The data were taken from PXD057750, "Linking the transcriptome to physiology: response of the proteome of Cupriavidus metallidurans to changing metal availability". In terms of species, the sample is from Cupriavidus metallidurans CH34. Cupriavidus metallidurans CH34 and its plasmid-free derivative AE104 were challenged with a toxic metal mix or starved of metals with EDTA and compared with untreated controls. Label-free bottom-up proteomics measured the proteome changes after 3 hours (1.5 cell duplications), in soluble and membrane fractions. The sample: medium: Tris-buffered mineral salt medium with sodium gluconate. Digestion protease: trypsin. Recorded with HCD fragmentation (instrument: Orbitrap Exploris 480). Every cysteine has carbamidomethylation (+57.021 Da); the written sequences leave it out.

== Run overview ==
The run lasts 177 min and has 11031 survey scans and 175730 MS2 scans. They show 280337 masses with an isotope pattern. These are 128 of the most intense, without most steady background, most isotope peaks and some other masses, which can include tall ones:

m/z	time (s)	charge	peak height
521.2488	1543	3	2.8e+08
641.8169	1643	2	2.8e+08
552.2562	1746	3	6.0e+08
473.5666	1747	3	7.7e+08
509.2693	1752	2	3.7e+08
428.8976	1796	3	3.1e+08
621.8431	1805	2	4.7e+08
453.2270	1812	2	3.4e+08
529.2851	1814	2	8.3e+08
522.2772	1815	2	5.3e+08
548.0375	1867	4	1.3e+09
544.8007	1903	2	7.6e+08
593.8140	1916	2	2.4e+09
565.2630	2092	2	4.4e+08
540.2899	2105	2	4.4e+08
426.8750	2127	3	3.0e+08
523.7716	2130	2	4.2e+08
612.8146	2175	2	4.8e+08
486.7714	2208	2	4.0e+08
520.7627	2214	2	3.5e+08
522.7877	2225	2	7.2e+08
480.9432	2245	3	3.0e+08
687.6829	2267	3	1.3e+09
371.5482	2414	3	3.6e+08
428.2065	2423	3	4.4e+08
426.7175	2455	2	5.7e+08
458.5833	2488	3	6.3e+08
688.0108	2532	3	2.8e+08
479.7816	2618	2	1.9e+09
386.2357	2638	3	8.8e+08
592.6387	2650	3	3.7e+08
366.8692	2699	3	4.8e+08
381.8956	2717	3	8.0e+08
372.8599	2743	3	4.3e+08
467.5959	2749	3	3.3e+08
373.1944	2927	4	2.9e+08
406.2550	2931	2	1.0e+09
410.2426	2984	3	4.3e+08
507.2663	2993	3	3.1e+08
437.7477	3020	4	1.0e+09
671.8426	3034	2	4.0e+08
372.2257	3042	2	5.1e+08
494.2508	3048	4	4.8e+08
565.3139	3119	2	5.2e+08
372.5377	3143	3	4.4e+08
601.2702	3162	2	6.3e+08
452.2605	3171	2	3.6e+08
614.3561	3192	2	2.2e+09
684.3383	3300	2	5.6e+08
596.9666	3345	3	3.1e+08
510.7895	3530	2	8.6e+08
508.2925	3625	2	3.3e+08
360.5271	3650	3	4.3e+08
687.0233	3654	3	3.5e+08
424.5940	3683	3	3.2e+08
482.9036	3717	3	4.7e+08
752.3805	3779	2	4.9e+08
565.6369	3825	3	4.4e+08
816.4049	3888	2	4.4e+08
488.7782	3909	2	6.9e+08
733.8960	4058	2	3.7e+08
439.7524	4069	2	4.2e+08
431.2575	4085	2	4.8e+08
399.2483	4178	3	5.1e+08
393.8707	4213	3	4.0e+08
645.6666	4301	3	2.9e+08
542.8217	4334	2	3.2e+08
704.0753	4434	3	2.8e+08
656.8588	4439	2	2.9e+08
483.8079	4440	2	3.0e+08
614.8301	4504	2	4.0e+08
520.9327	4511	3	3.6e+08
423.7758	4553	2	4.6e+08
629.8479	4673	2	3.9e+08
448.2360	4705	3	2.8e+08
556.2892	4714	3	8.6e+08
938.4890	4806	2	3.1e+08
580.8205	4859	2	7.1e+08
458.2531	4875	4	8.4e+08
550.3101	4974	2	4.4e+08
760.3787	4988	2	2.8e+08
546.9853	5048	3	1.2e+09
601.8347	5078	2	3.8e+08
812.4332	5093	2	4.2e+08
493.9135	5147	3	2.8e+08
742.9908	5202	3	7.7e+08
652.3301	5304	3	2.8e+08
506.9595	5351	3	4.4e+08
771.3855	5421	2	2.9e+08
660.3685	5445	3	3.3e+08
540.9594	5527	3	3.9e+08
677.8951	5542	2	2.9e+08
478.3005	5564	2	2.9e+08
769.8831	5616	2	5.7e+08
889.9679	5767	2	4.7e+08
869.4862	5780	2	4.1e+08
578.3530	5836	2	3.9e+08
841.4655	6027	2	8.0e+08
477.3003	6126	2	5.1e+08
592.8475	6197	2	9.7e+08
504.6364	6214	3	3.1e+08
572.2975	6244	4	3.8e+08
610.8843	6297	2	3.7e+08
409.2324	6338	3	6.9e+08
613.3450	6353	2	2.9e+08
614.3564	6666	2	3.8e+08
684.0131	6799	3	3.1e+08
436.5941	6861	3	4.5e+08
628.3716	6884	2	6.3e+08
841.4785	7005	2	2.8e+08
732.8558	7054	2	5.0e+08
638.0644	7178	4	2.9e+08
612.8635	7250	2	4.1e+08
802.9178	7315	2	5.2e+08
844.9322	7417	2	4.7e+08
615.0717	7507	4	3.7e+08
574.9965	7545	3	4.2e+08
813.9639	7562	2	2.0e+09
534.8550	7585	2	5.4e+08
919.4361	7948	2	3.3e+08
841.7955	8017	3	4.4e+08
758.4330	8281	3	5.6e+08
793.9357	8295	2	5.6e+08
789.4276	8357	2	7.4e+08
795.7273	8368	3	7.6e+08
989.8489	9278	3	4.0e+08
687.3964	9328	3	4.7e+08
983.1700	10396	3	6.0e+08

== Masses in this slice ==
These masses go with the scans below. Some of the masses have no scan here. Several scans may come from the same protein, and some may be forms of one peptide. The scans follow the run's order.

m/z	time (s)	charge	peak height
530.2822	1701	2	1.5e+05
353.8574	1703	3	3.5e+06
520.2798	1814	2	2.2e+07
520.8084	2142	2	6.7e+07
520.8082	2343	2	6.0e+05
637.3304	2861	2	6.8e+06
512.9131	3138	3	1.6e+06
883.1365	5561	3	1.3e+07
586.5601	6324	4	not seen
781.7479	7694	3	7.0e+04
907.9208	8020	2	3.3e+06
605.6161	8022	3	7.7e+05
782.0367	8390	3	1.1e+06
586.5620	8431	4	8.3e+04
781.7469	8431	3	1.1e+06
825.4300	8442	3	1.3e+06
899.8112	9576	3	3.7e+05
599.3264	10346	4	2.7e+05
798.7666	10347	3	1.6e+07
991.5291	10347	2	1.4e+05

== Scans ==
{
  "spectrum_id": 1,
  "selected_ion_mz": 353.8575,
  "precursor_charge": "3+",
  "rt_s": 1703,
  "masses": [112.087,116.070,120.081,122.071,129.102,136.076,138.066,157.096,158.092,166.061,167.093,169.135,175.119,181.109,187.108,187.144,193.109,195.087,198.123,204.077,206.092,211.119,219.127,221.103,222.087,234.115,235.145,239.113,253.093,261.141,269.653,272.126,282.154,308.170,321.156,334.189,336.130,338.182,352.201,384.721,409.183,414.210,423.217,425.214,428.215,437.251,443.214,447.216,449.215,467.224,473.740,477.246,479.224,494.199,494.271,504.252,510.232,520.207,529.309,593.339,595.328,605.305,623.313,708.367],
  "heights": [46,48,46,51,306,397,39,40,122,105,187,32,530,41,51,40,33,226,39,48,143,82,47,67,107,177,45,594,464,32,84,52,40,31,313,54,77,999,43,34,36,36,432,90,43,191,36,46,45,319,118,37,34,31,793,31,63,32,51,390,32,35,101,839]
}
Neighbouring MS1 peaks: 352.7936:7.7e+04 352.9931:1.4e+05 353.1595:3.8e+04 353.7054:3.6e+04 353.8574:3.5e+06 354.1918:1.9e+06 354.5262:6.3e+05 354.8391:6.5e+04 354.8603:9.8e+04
Best candidate: LTHDVGVYR (0.99)
From: Enzyme (Rmet_4770, Q1LDZ4)
Peak annotations:
338.182 y2
708.367 y6
494.271 y4
239.113 internal TH
175.119 y1
253.093 internal HD
423.217 y7^2+
136.076 imm Y
593.339 y5
467.224 b4
321.156 y2-NH3
129.102 internal VG-CO
437.251 y3
234.115 b4^2+
158.092 y1-NH3
473.740 y8^2+
623.313 b6
211.119 internal TH-CO
221.103 internal TH-H2O
334.189 b3-H2O
272.126 internal DVG
219.127 y3^2+
112.087 imm R-NH3
449.215 b4-H2O
352.201 b3
157.096 internal VG
187.144 a2
477.246 y4-NH3
414.210 y7-H2O^2+
409.183 internal HDVG
605.305 b6-H2O

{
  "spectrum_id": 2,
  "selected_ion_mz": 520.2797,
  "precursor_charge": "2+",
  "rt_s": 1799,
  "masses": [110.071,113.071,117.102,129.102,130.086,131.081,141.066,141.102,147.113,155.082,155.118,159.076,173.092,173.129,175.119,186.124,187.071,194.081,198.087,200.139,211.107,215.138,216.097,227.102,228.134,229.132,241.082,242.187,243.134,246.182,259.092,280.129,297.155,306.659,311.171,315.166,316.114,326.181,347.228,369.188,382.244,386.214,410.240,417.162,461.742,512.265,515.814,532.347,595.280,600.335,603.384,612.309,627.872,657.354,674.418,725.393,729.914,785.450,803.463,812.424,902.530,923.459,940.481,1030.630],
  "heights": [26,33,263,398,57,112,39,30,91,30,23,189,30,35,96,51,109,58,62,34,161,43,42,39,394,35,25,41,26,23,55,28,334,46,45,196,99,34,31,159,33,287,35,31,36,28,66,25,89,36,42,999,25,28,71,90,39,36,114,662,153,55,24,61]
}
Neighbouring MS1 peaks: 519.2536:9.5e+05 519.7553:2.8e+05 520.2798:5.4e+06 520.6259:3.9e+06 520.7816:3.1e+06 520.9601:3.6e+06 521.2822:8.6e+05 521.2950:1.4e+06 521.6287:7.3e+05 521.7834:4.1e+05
Best candidate: VQSIPEPNR (0.99)
From: Enzyme (Rmet_4770, Q1LDZ4)
Peak annotations:
612.309 y5
812.424 y7
228.134 b2
297.155 b3-H2O
386.214 y3
315.166 b3
211.107 b2-NH3
369.188 y3-NH3
175.119 y1
725.393 y6
595.280 y5-NH3
198.087 internal QS-H2O
923.459 y8-NH3
306.659 y5^2+
216.097 internal QS
227.102 internal PE
461.742 y8-H2O^2+
410.240 b4-H2O
200.139 a2
940.481 y8

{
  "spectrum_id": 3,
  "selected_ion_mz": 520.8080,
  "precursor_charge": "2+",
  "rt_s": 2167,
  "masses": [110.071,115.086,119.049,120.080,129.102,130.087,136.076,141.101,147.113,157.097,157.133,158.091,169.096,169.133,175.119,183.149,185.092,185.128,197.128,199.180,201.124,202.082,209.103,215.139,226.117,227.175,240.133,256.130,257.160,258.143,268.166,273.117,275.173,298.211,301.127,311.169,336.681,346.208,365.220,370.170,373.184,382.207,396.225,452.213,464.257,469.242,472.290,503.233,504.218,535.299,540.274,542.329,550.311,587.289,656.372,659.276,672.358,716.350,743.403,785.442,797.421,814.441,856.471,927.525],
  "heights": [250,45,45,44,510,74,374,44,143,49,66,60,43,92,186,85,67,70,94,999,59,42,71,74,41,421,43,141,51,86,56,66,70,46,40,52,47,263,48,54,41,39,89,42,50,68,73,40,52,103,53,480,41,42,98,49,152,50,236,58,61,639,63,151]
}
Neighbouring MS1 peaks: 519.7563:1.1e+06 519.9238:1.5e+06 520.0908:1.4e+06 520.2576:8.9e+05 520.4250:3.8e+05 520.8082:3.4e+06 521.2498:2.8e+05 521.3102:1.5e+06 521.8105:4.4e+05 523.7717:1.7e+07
Best candidate: ILASNPVAQK (0.99)
From: Enzyme (Rmet_4770, Q1LDZ4)
Peak annotations:
199.180 a2
814.441 y8
129.102 y1-H2O
542.329 y5
227.175 b2
346.208 y3
743.403 y7
927.525 y9
147.113 y1
656.372 y6
197.128 internal PV
169.133 internal PV-CO
396.225 internal PVAQ
258.143 y2-NH3
130.087 y1-NH3
275.173 y2
185.128 internal LA
157.133 internal LA-CO
273.117 internal ASN
797.421 y8-NH3
268.166 internal PVA
370.170 internal ASNP
311.169 internal NPV
257.160 y2-H2O
298.211 b3
202.082 internal SN
382.207 internal NPVA
Likely interfering peptide: SPAIHAAFAR (2+), giving y1 175.119, b2 185.092, b3 256.130, y5 535.299, y6 672.358, y7 785.442

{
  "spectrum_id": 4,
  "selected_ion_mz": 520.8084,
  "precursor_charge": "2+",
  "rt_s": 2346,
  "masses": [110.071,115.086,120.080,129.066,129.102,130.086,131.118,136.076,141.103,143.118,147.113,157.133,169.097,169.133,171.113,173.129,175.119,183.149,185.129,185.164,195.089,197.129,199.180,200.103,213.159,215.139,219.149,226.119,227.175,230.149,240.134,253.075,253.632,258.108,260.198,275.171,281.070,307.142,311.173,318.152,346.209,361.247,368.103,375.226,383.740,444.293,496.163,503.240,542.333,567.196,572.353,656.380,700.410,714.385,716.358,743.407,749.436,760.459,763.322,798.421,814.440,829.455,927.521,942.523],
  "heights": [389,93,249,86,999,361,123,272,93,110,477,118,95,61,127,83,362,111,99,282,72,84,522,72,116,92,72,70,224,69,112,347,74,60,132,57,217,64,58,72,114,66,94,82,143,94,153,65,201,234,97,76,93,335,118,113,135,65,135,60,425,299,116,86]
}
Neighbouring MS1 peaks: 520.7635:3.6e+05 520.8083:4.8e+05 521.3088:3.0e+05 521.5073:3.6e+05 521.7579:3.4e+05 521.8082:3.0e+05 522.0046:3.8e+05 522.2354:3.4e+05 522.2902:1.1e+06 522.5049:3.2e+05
Same precursor as scan 3, but 3 min later. The peaks in common include scan 3's y1, y2, y3, y5, y6, y7, y8 and y9.
Best candidate: ILASNPVAQK (0.99)
From: Enzyme (Rmet_4770, Q1LDZ4)
Peak annotations:
129.102 y1-H2O
199.180 a2
147.113 y1
814.440 y8
130.086 y1-NH3
227.175 b2
542.333 y5
927.521 y9
346.209 y3
743.407 y7
656.380 y6
311.173 internal NPV
275.171 y2

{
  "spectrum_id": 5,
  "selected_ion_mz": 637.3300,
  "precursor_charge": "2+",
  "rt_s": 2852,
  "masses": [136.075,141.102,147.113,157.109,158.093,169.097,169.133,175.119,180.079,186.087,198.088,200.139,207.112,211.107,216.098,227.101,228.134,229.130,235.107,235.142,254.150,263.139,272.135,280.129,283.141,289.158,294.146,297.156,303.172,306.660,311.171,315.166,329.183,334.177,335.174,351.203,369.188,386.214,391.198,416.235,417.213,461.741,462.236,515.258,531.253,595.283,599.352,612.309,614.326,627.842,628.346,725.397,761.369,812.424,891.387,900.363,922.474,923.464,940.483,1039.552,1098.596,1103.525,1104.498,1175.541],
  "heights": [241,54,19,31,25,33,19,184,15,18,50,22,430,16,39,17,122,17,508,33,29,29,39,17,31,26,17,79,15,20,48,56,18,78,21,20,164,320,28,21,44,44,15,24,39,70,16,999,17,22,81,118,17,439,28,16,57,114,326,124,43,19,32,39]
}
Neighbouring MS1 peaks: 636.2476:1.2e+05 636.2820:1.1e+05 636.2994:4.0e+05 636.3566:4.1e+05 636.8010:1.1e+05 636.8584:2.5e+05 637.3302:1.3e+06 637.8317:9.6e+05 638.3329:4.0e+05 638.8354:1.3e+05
Against scan 2, the neutral mass is about 234.10 Da heavier. Recurring here: scan 2's y1, y3, y5, y5^2+, y6, y7 and y8. Moved by the same mass: that scan's b2 to 462.236 (b4 here).
Best candidate: AYVQSIPEPNR (0.99)
From: Enzyme (Rmet_4770, Q1LDZ4)
Peak annotations:
612.309 y5
235.107 b2
812.424 y7
207.112 a2
940.483 y8
386.214 y3
136.075 imm Y
175.119 y1
369.188 y3-NH3
1039.552 y9
228.134 internal VQ
725.397 y6
923.464 y8-NH3
297.156 internal VQS-H2O
334.177 b3
595.283 y5-NH3
922.474 y8-H2O
315.166 internal VQS
198.088 internal QS-H2O
311.171 internal QSI-H2O
461.741 y8-H2O^2+
216.098 internal QS
531.253 b5-H2O
272.135 y2-NH3
235.142 internal YV-CO
157.109 y1-H2O
263.139 internal YV
391.198 internal YVQ
289.158 y2
158.093 y1-NH3
515.258 y4
200.139 internal VQ-CO
306.660 y5^2+
329.183 internal QSI
227.101 internal PE
462.236 b4

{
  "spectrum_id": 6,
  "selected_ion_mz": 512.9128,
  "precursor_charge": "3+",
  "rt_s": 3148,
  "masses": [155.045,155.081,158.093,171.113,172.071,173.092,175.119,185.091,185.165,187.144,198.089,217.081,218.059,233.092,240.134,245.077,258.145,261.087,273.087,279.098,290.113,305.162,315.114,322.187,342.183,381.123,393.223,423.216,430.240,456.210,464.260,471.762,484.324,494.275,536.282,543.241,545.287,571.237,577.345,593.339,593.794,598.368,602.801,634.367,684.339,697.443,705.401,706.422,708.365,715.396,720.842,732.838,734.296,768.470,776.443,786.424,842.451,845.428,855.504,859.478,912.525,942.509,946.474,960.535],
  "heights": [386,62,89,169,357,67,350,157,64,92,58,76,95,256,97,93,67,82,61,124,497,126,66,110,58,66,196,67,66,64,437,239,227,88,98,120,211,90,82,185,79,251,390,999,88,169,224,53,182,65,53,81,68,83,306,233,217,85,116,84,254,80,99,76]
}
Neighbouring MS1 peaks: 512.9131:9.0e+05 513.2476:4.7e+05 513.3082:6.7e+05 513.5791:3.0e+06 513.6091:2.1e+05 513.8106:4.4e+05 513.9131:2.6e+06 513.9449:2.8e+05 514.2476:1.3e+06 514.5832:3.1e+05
Compared with scan 1, the neutral mass is about 477.17 Da heavier. Recurring here: that scan's y1, y4, y5, y6 and y7^2+.
Best candidate: PGCYLTHDVGVYR (0.99)
From: Enzyme (Rmet_4770, Q1LDZ4)
Peak annotations:
602.801 y10-H2O^2+
175.119 y1
593.339 y5
708.365 y6
946.474 y8
158.093 y1-NH3
494.275 y4
845.428 y7
423.216 y7^2+
315.114 b3
155.081 b2

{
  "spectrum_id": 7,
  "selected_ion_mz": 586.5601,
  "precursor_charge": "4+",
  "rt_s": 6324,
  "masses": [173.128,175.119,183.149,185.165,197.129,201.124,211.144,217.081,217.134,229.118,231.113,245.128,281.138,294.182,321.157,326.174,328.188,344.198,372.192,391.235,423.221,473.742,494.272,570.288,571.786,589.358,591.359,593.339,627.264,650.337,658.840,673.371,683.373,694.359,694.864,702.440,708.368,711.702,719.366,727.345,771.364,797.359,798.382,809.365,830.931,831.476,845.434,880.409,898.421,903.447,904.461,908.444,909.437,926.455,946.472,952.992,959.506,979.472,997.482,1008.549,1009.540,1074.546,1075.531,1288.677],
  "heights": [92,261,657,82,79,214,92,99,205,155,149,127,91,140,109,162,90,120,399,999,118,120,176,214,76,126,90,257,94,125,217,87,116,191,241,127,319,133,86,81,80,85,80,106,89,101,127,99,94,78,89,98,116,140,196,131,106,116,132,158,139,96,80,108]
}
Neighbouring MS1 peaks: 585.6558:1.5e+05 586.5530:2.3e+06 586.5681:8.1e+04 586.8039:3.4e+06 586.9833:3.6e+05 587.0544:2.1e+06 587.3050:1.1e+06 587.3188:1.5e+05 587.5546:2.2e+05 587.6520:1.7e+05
Relative to scan 6, this peptide measures about 806.49 Da heavier. Recurring here: scan 6's y1, y4, y5, y6, y7, y7^2+ and y8.
Best candidate: PIDIVLRPGCYLTHDVGVYR (0.99)
From: Enzyme (Rmet_4770, Q1LDZ4)
Peak annotations:
183.149 a2
708.368 y6
175.119 y1
593.339 y5
946.472 y8
494.272 y4
326.174 b3
1009.540 y17^2+
711.702 y18^3+
952.992 y16^2+
845.434 y7
473.742 y8^2+
423.221 y7^2+
321.157 y2-NH3
211.144 b2
328.188 internal DIV
673.371 y17^3+
903.447 y15^2+

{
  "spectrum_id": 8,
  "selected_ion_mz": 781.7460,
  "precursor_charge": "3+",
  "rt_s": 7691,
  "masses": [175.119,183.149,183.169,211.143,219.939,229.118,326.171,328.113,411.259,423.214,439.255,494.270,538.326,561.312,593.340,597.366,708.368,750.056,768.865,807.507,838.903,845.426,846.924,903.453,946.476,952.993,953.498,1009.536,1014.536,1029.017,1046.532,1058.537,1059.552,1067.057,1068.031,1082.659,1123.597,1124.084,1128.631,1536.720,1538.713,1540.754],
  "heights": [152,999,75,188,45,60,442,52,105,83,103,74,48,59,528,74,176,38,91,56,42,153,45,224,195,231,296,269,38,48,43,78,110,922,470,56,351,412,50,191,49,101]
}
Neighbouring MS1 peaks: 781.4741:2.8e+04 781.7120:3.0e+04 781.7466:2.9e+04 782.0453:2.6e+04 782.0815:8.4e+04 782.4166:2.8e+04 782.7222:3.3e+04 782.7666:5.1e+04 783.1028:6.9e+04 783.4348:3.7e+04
Same neutral mass as scan 7, at another charge, but 23 min later. Shared peaks include that scan's y5, y6, y7, y7^2+, y8, y15^2+, y16^2+ and y17^2+.
Best candidate: PIDIVLRPGCYLTHDVGVYR (0.99)
From: Enzyme (Rmet_4770, Q1LDZ4)
Peak annotations:
183.149 a2
1067.057 y18^2+
593.340 y5
326.171 b3
1123.597 y19^2+
953.498 y16^2+ 13C
1009.536 y17^2+
952.993 y16^2+
903.453 y15^2+
946.476 y8
1536.720 y13
211.143 b2
708.368 y6
845.426 y7
175.119 y1
1059.552 y9
411.259 a4
439.255 b4
768.865 y13^2+
423.214 y7^2+
1058.537 y18-NH3^2+
494.270 y4
229.118 internal ID
561.312 b10^2+
807.507 b7
538.326 b5
846.924 y14^2+

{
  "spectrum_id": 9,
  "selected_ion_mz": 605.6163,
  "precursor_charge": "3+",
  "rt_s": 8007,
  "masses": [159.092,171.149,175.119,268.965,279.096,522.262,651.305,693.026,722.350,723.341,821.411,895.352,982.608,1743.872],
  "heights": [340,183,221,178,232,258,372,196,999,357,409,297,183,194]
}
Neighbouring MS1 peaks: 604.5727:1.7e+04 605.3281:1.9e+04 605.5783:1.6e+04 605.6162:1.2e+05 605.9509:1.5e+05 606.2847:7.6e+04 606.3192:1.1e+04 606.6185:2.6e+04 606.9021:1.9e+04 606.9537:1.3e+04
Best candidate: SGAGSAWYDVVAEEFAR (0.90)
From: Enzyme (Rmet_4770, Q1LDZ4)
Peak annotations:
722.350 y6
821.411 y7
651.305 y5
159.092 imm W
895.352 b9
522.262 y4
279.096 internal YD
175.119 y1

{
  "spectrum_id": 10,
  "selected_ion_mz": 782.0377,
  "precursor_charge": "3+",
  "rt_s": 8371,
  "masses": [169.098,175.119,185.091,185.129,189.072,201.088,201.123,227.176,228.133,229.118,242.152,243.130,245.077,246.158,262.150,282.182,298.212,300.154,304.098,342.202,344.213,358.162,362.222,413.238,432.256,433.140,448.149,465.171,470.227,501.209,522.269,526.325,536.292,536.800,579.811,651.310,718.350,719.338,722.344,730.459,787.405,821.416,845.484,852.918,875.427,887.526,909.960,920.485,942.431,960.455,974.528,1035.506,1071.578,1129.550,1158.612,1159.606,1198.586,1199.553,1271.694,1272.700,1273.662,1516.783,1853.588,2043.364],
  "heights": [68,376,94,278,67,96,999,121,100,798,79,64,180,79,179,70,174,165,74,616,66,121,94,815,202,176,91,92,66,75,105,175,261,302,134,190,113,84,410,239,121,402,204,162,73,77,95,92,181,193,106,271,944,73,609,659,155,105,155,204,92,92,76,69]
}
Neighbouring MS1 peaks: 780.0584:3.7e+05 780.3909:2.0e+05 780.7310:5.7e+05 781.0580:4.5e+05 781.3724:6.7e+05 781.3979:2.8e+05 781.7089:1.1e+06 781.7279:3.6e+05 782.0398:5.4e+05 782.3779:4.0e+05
Compared with scan 9, this peptide measures about 529.26 Da heavier. Recurring here: that scan's y1, y4, y5, y6 and y7.
Best candidate: SPVVM(ox)SGAGSAWYDVVAEEFAR (0.99)
From: Enzyme (Rmet_4770, Q1LDZ4)
Peak annotations:
722.344 y6
821.416 y7
175.119 y1
1035.506 y9
960.455 b11
651.310 y5
942.431 b11-H2O
1198.586 y10
522.269 y4
185.091 b2
920.485 y8
719.338 y12-H2O^2+
246.158 y2

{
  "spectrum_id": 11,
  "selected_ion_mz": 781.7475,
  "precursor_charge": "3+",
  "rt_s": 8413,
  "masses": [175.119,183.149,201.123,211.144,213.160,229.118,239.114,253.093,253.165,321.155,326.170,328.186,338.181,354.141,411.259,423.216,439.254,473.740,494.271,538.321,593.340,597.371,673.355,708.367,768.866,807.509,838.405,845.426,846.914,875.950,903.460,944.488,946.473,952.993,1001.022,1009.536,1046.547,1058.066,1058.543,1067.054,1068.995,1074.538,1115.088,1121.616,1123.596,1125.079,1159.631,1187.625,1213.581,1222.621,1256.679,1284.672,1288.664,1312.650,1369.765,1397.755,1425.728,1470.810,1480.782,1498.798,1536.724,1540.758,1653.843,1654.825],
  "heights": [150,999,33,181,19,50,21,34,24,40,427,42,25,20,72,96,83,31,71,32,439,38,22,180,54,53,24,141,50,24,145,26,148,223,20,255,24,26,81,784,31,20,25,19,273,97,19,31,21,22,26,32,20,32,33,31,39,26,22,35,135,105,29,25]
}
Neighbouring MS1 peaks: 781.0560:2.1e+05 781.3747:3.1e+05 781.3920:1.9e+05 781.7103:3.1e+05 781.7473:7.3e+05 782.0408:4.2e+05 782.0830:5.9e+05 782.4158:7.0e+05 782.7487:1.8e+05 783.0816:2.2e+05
Same precursor as scan 8, but 12 min later. The peaks in common include scan 8's y13, y13^2+, y14^2+, y15^2+, y16^2+, y17^2+, y18^2+ and y19^2+.
Best candidate: PIDIVLRPGCYLTHDVGVYR (0.99)
From: Enzyme (Rmet_4770, Q1LDZ4)
Peak annotations:
183.149 a2
1067.054 y18^2+
593.340 y5
326.170 b3
1123.596 y19^2+
1009.536 y17^2+
952.993 y16^2+
211.144 b2
708.367 y6
175.119 y1
946.473 y8
903.460 y15^2+
845.426 y7
1536.724 y13
423.216 y7^2+
439.254 b4
1058.543 y18-NH3^2+
411.259 a4
494.271 y4
768.866 y13^2+
807.509 b7
229.118 internal ID
846.914 y14^2+
328.186 internal DIV
321.155 y2-NH3
1498.798 b13
253.093 internal HD
1369.765 a12
201.123 internal ID-CO
1284.672 b11
538.321 b5
1397.755 b12
473.740 y8^2+
1470.810 a13
1256.679 a11
944.488 y16-NH3^2+
338.181 y2
838.405 y14-NH3^2+
875.950 b15^2+
1222.621 y10
673.355 y17^3+
239.114 internal TH
354.141 internal THD
1001.022 y17-NH3^2+
1121.616 b10
213.160 internal IV

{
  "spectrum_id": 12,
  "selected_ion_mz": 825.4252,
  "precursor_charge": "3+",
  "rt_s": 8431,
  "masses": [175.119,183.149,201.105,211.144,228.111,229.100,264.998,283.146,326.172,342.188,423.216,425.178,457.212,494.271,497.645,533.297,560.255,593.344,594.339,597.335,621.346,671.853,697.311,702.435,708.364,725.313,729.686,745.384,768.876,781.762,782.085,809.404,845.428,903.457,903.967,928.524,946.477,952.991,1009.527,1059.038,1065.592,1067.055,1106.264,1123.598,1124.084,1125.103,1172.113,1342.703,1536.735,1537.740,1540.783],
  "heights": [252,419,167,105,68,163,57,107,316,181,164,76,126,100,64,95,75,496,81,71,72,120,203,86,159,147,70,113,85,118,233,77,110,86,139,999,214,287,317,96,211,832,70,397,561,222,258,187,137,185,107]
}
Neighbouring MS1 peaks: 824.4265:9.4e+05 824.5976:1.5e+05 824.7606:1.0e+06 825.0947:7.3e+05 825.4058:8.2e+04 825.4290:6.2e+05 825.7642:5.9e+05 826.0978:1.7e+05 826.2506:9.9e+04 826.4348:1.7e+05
Against scan 11, the neutral mass is about 131.03 Da heavier. The peaks in common include scan 11's y8, y13, y13^2+, y15^2+, y16^2+, y17^2+, y18^2+ and y19^2+. Moved by the same mass: that scan's b3 to 457.212 (b4 here).
Best candidate: MPIDIVLRPGCYLTHDVGVYR (0.99)
From: Enzyme (Rmet_4770, Q1LDZ4)
Peak annotations:
1067.055 y18^2+
593.344 y5
183.149 internal PI-CO
1123.598 y19^2+
1009.527 y17^2+
326.172 internal PID
952.991 y16^2+
1172.113 y20^2+
175.119 y1
946.477 y8
1537.740 y13 13C
342.188 b3
201.105 a2
423.216 y7^2+
229.100 b2
708.364 y6
903.967 y15^2+ 13C
1536.735 y13
457.212 b4
845.428 y7
211.144 internal PI
494.271 y4
903.457 y15^2+
768.876 y13^2+

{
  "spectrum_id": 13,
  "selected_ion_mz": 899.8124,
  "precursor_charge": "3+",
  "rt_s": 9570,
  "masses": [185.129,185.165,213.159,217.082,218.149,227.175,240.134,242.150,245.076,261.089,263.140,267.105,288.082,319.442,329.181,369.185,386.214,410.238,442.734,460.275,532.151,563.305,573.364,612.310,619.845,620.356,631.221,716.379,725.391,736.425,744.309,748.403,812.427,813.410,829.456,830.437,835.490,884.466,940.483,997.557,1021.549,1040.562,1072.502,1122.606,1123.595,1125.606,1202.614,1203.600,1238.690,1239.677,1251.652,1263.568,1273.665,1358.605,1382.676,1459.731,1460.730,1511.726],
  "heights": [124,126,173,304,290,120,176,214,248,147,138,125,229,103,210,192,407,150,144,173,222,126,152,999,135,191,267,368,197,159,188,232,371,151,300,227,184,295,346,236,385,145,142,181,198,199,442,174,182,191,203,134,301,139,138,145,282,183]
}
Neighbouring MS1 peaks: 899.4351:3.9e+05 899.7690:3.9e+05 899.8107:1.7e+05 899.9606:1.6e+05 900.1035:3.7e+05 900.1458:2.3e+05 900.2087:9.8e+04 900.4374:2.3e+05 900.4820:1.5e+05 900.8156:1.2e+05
Compared with scan 5, this peptide measures about 1423.77 Da heavier. The peaks in common include scan 5's y3, y5, y6, y7 and y8.
Best candidate: M(ox)REGLLPALQLWAYVQSIPEPNR (0.99)
From: Enzyme (Rmet_4770, Q1LDZ4)
Peak annotations:
612.310 y5
1202.614 y10
386.214 y3
1021.549 y9-H2O
812.427 y7
716.379 b6
940.483 y8
1273.665 y11
884.466 b8
997.557 b9
748.403 b13^2+
242.150 internal LQ
329.181 internal QSI
1125.606 b10
725.391 y6
369.185 y3-NH3
1238.690 b11
410.238 internal PALQ
1459.731 y12
442.734 b8^2+
263.140 internal YV
619.845 b11^2+
563.305 b10^2+
185.129 internal AL
227.175 internal LL
Likely interfering peptide: DEDGDVLGVTALEMETGEVYILEAK (3+), giving y2 218.149, b2 245.076, y4 460.275, b5 532.151, y5 573.364, b6 631.221, y6 736.425, y7 835.490, y10 1122.606, y11 1251.652, y12 1382.676, y13 1511.726

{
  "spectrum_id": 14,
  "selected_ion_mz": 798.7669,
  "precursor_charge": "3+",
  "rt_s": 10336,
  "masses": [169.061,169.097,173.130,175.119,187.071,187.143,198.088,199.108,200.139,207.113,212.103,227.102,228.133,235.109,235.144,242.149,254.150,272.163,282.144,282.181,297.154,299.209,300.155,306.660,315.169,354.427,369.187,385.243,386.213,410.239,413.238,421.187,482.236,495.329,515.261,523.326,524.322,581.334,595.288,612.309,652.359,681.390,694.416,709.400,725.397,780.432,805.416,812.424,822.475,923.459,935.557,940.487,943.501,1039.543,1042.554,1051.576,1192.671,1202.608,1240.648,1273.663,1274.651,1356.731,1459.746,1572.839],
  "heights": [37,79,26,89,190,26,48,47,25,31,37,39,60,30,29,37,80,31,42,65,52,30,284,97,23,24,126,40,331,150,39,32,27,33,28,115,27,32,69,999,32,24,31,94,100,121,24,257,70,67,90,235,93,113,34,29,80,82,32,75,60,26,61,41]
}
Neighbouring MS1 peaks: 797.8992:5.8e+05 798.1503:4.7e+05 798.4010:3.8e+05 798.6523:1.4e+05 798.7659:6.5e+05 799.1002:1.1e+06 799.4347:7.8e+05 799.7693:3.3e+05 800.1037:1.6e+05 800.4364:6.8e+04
Relative to scan 5, the neutral mass is about 1120.63 Da heavier. Shared peaks include scan 5's y3, y4, y5, y5^2+, y6, y7, y8 and y9.
Best candidate: EGLLPALQLWAYVQSIPEPNR (0.99)
From: Enzyme (Rmet_4770, Q1LDZ4)
Peak annotations:
612.309 y5
386.213 y3
300.155 b3
812.424 y7
940.487 y8
187.071 b2
410.239 internal PALQ
369.187 y3-NH3
523.326 internal PALQL
1039.543 y9
725.397 y6
306.660 y5^2+
709.400 internal PALQLW
935.557 b9
175.119 y1
1202.608 y10
1192.671 b11
169.097 internal PA
1273.663 y11
822.475 b8
595.288 y5-NH3
923.459 y8-NH3
282.181 internal LPA
1459.746 y12
228.133 internal VQ
297.154 internal VQS-H2O
199.108 internal PE-CO
282.144 b3-H2O
1572.839 y13
385.243 a4
413.238 b4
227.102 internal PE
212.103 internal PN
242.149 internal LQ
169.061 b2-H2O
421.187 internal WAY
581.334 b6
272.163 a3
207.113 internal AY-CO
694.416 b7
235.109 internal AY
515.261 y4
200.139 internal VQ-CO
315.169 internal VQS

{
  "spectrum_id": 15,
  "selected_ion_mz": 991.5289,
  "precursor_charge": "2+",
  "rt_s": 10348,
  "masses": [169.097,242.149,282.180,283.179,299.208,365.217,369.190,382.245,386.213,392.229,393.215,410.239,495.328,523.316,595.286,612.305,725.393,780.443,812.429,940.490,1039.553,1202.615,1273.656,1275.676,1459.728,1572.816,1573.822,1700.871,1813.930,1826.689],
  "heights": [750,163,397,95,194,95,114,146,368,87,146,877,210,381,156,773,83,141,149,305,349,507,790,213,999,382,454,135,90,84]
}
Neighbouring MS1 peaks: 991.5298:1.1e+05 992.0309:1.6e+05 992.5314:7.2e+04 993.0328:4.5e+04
Compared with scan 14, the neutral mass is about 412.24 Da lighter. The two peak together, so the shorter may have broken off the longer in the ion source. Shared peaks include scan 14's y6, y7, y8, y9, y10, y11, y12 and y13. Moved by the same mass: scan 14's b6 to 169.097 (b2 here), b7 to 282.180 (b3 here), b8 to 410.239 (b4 here), b11 to 780.443 (b7 here).
Best candidate: PALQLWAYVQSIPEPNR (0.99)
From: Enzyme (Rmet_4770, Q1LDZ4)
Peak annotations:
1459.728 y12
410.239 b4
1273.656 y11
612.305 y5
169.097 b2
1202.615 y10
1573.822 y13 13C
282.180 b3
1572.816 y13
386.213 y3
1039.553 y9
940.490 y8
242.149 internal LQ
595.286 y5-NH3
812.429 y7
382.245 a4
393.215 b4-NH3
780.443 b7
1700.871 y14
369.190 y3-NH3
392.229 b4-H2O
725.393 y6

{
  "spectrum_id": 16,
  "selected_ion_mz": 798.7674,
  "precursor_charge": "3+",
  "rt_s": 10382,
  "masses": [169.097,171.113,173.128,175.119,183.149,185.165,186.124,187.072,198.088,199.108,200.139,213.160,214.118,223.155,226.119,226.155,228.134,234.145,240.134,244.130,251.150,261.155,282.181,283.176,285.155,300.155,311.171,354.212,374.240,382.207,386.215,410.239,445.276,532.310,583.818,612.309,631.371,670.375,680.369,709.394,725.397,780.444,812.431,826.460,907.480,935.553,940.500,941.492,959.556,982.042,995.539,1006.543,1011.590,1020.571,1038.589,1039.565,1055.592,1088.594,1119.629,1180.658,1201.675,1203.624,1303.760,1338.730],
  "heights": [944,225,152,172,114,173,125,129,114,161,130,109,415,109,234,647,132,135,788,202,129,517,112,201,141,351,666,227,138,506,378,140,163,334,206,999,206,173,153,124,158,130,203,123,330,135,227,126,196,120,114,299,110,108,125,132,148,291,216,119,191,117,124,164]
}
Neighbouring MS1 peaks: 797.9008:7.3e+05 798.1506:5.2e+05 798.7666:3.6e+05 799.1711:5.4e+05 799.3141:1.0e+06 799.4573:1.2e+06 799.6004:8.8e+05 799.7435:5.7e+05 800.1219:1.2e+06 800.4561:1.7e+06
The same precursor as scan 14. Shared peaks include that scan's b9, y1, y3, y5, y6, y7, y8 and y9.
Best candidate: EGLLPALQLWAYVQSIPEPNR (0.99)
From: Enzyme (Rmet_4770, Q1LDZ4)
Peak annotations:
612.309 y5
386.215 y3
300.155 b3
907.480 y15^2+
940.500 y8
812.431 y7
175.119 y1
1338.730 b12-NH3
725.397 y6
410.239 internal PALQ
935.553 b9
1039.565 y9
187.072 b2
282.181 internal LPA

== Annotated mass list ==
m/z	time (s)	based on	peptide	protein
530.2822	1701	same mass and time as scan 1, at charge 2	LTHDVGVYR	Enzyme (Q1LDZ4)
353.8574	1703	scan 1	LTHDVGVYR	Enzyme (Q1LDZ4)
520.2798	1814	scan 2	VQSIPEPNR	Enzyme (Q1LDZ4)
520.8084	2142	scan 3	ILASNPVAQK	Enzyme (Q1LDZ4)
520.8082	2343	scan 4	ILASNPVAQK	Enzyme (Q1LDZ4)
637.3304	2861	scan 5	AYVQSIPEPNR	Enzyme (Q1LDZ4)
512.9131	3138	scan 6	PGCYLTHDVGVYR	Enzyme (Q1LDZ4)
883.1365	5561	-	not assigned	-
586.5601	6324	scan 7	PIDIVLRPGCYLTHDVGVYR	Enzyme (Q1LDZ4)
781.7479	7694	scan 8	PIDIVLRPGCYLTHDVGVYR	Enzyme (Q1LDZ4)
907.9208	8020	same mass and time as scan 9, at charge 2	SGAGSAWYDVVAEEFAR	Enzyme (Q1LDZ4)
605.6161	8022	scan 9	SGAGSAWYDVVAEEFAR	Enzyme (Q1LDZ4)
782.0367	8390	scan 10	SPVVM(ox)SGAGSAWYDVVAEEFAR	Enzyme (Q1LDZ4)
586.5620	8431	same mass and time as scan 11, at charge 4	PIDIVLRPGCYLTHDVGVYR	Enzyme (Q1LDZ4)
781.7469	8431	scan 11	PIDIVLRPGCYLTHDVGVYR	Enzyme (Q1LDZ4)
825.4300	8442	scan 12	MPIDIVLRPGCYLTHDVGVYR	Enzyme (Q1LDZ4)
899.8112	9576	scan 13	M(ox)REGLLPALQLWAYVQSIPEPNR	Enzyme (Q1LDZ4)
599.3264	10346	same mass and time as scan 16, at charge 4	EGLLPALQLWAYVQSIPEPNR	Enzyme (Q1LDZ4)
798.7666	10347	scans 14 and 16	EGLLPALQLWAYVQSIPEPNR	Enzyme (Q1LDZ4)
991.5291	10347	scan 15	PALQLWAYVQSIPEPNR	Enzyme (Q1LDZ4)

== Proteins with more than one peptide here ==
- Scans 1, 2, 3, 4, 5, 6, 7, 8, 9, 10, 11, 12, 13, 14, 15 and 16: 12 peptides of Enzyme (Rmet_4770, Q1LDZ4). These scans cover residues 242-263, 268-288 and 294-326 of its 423 residues.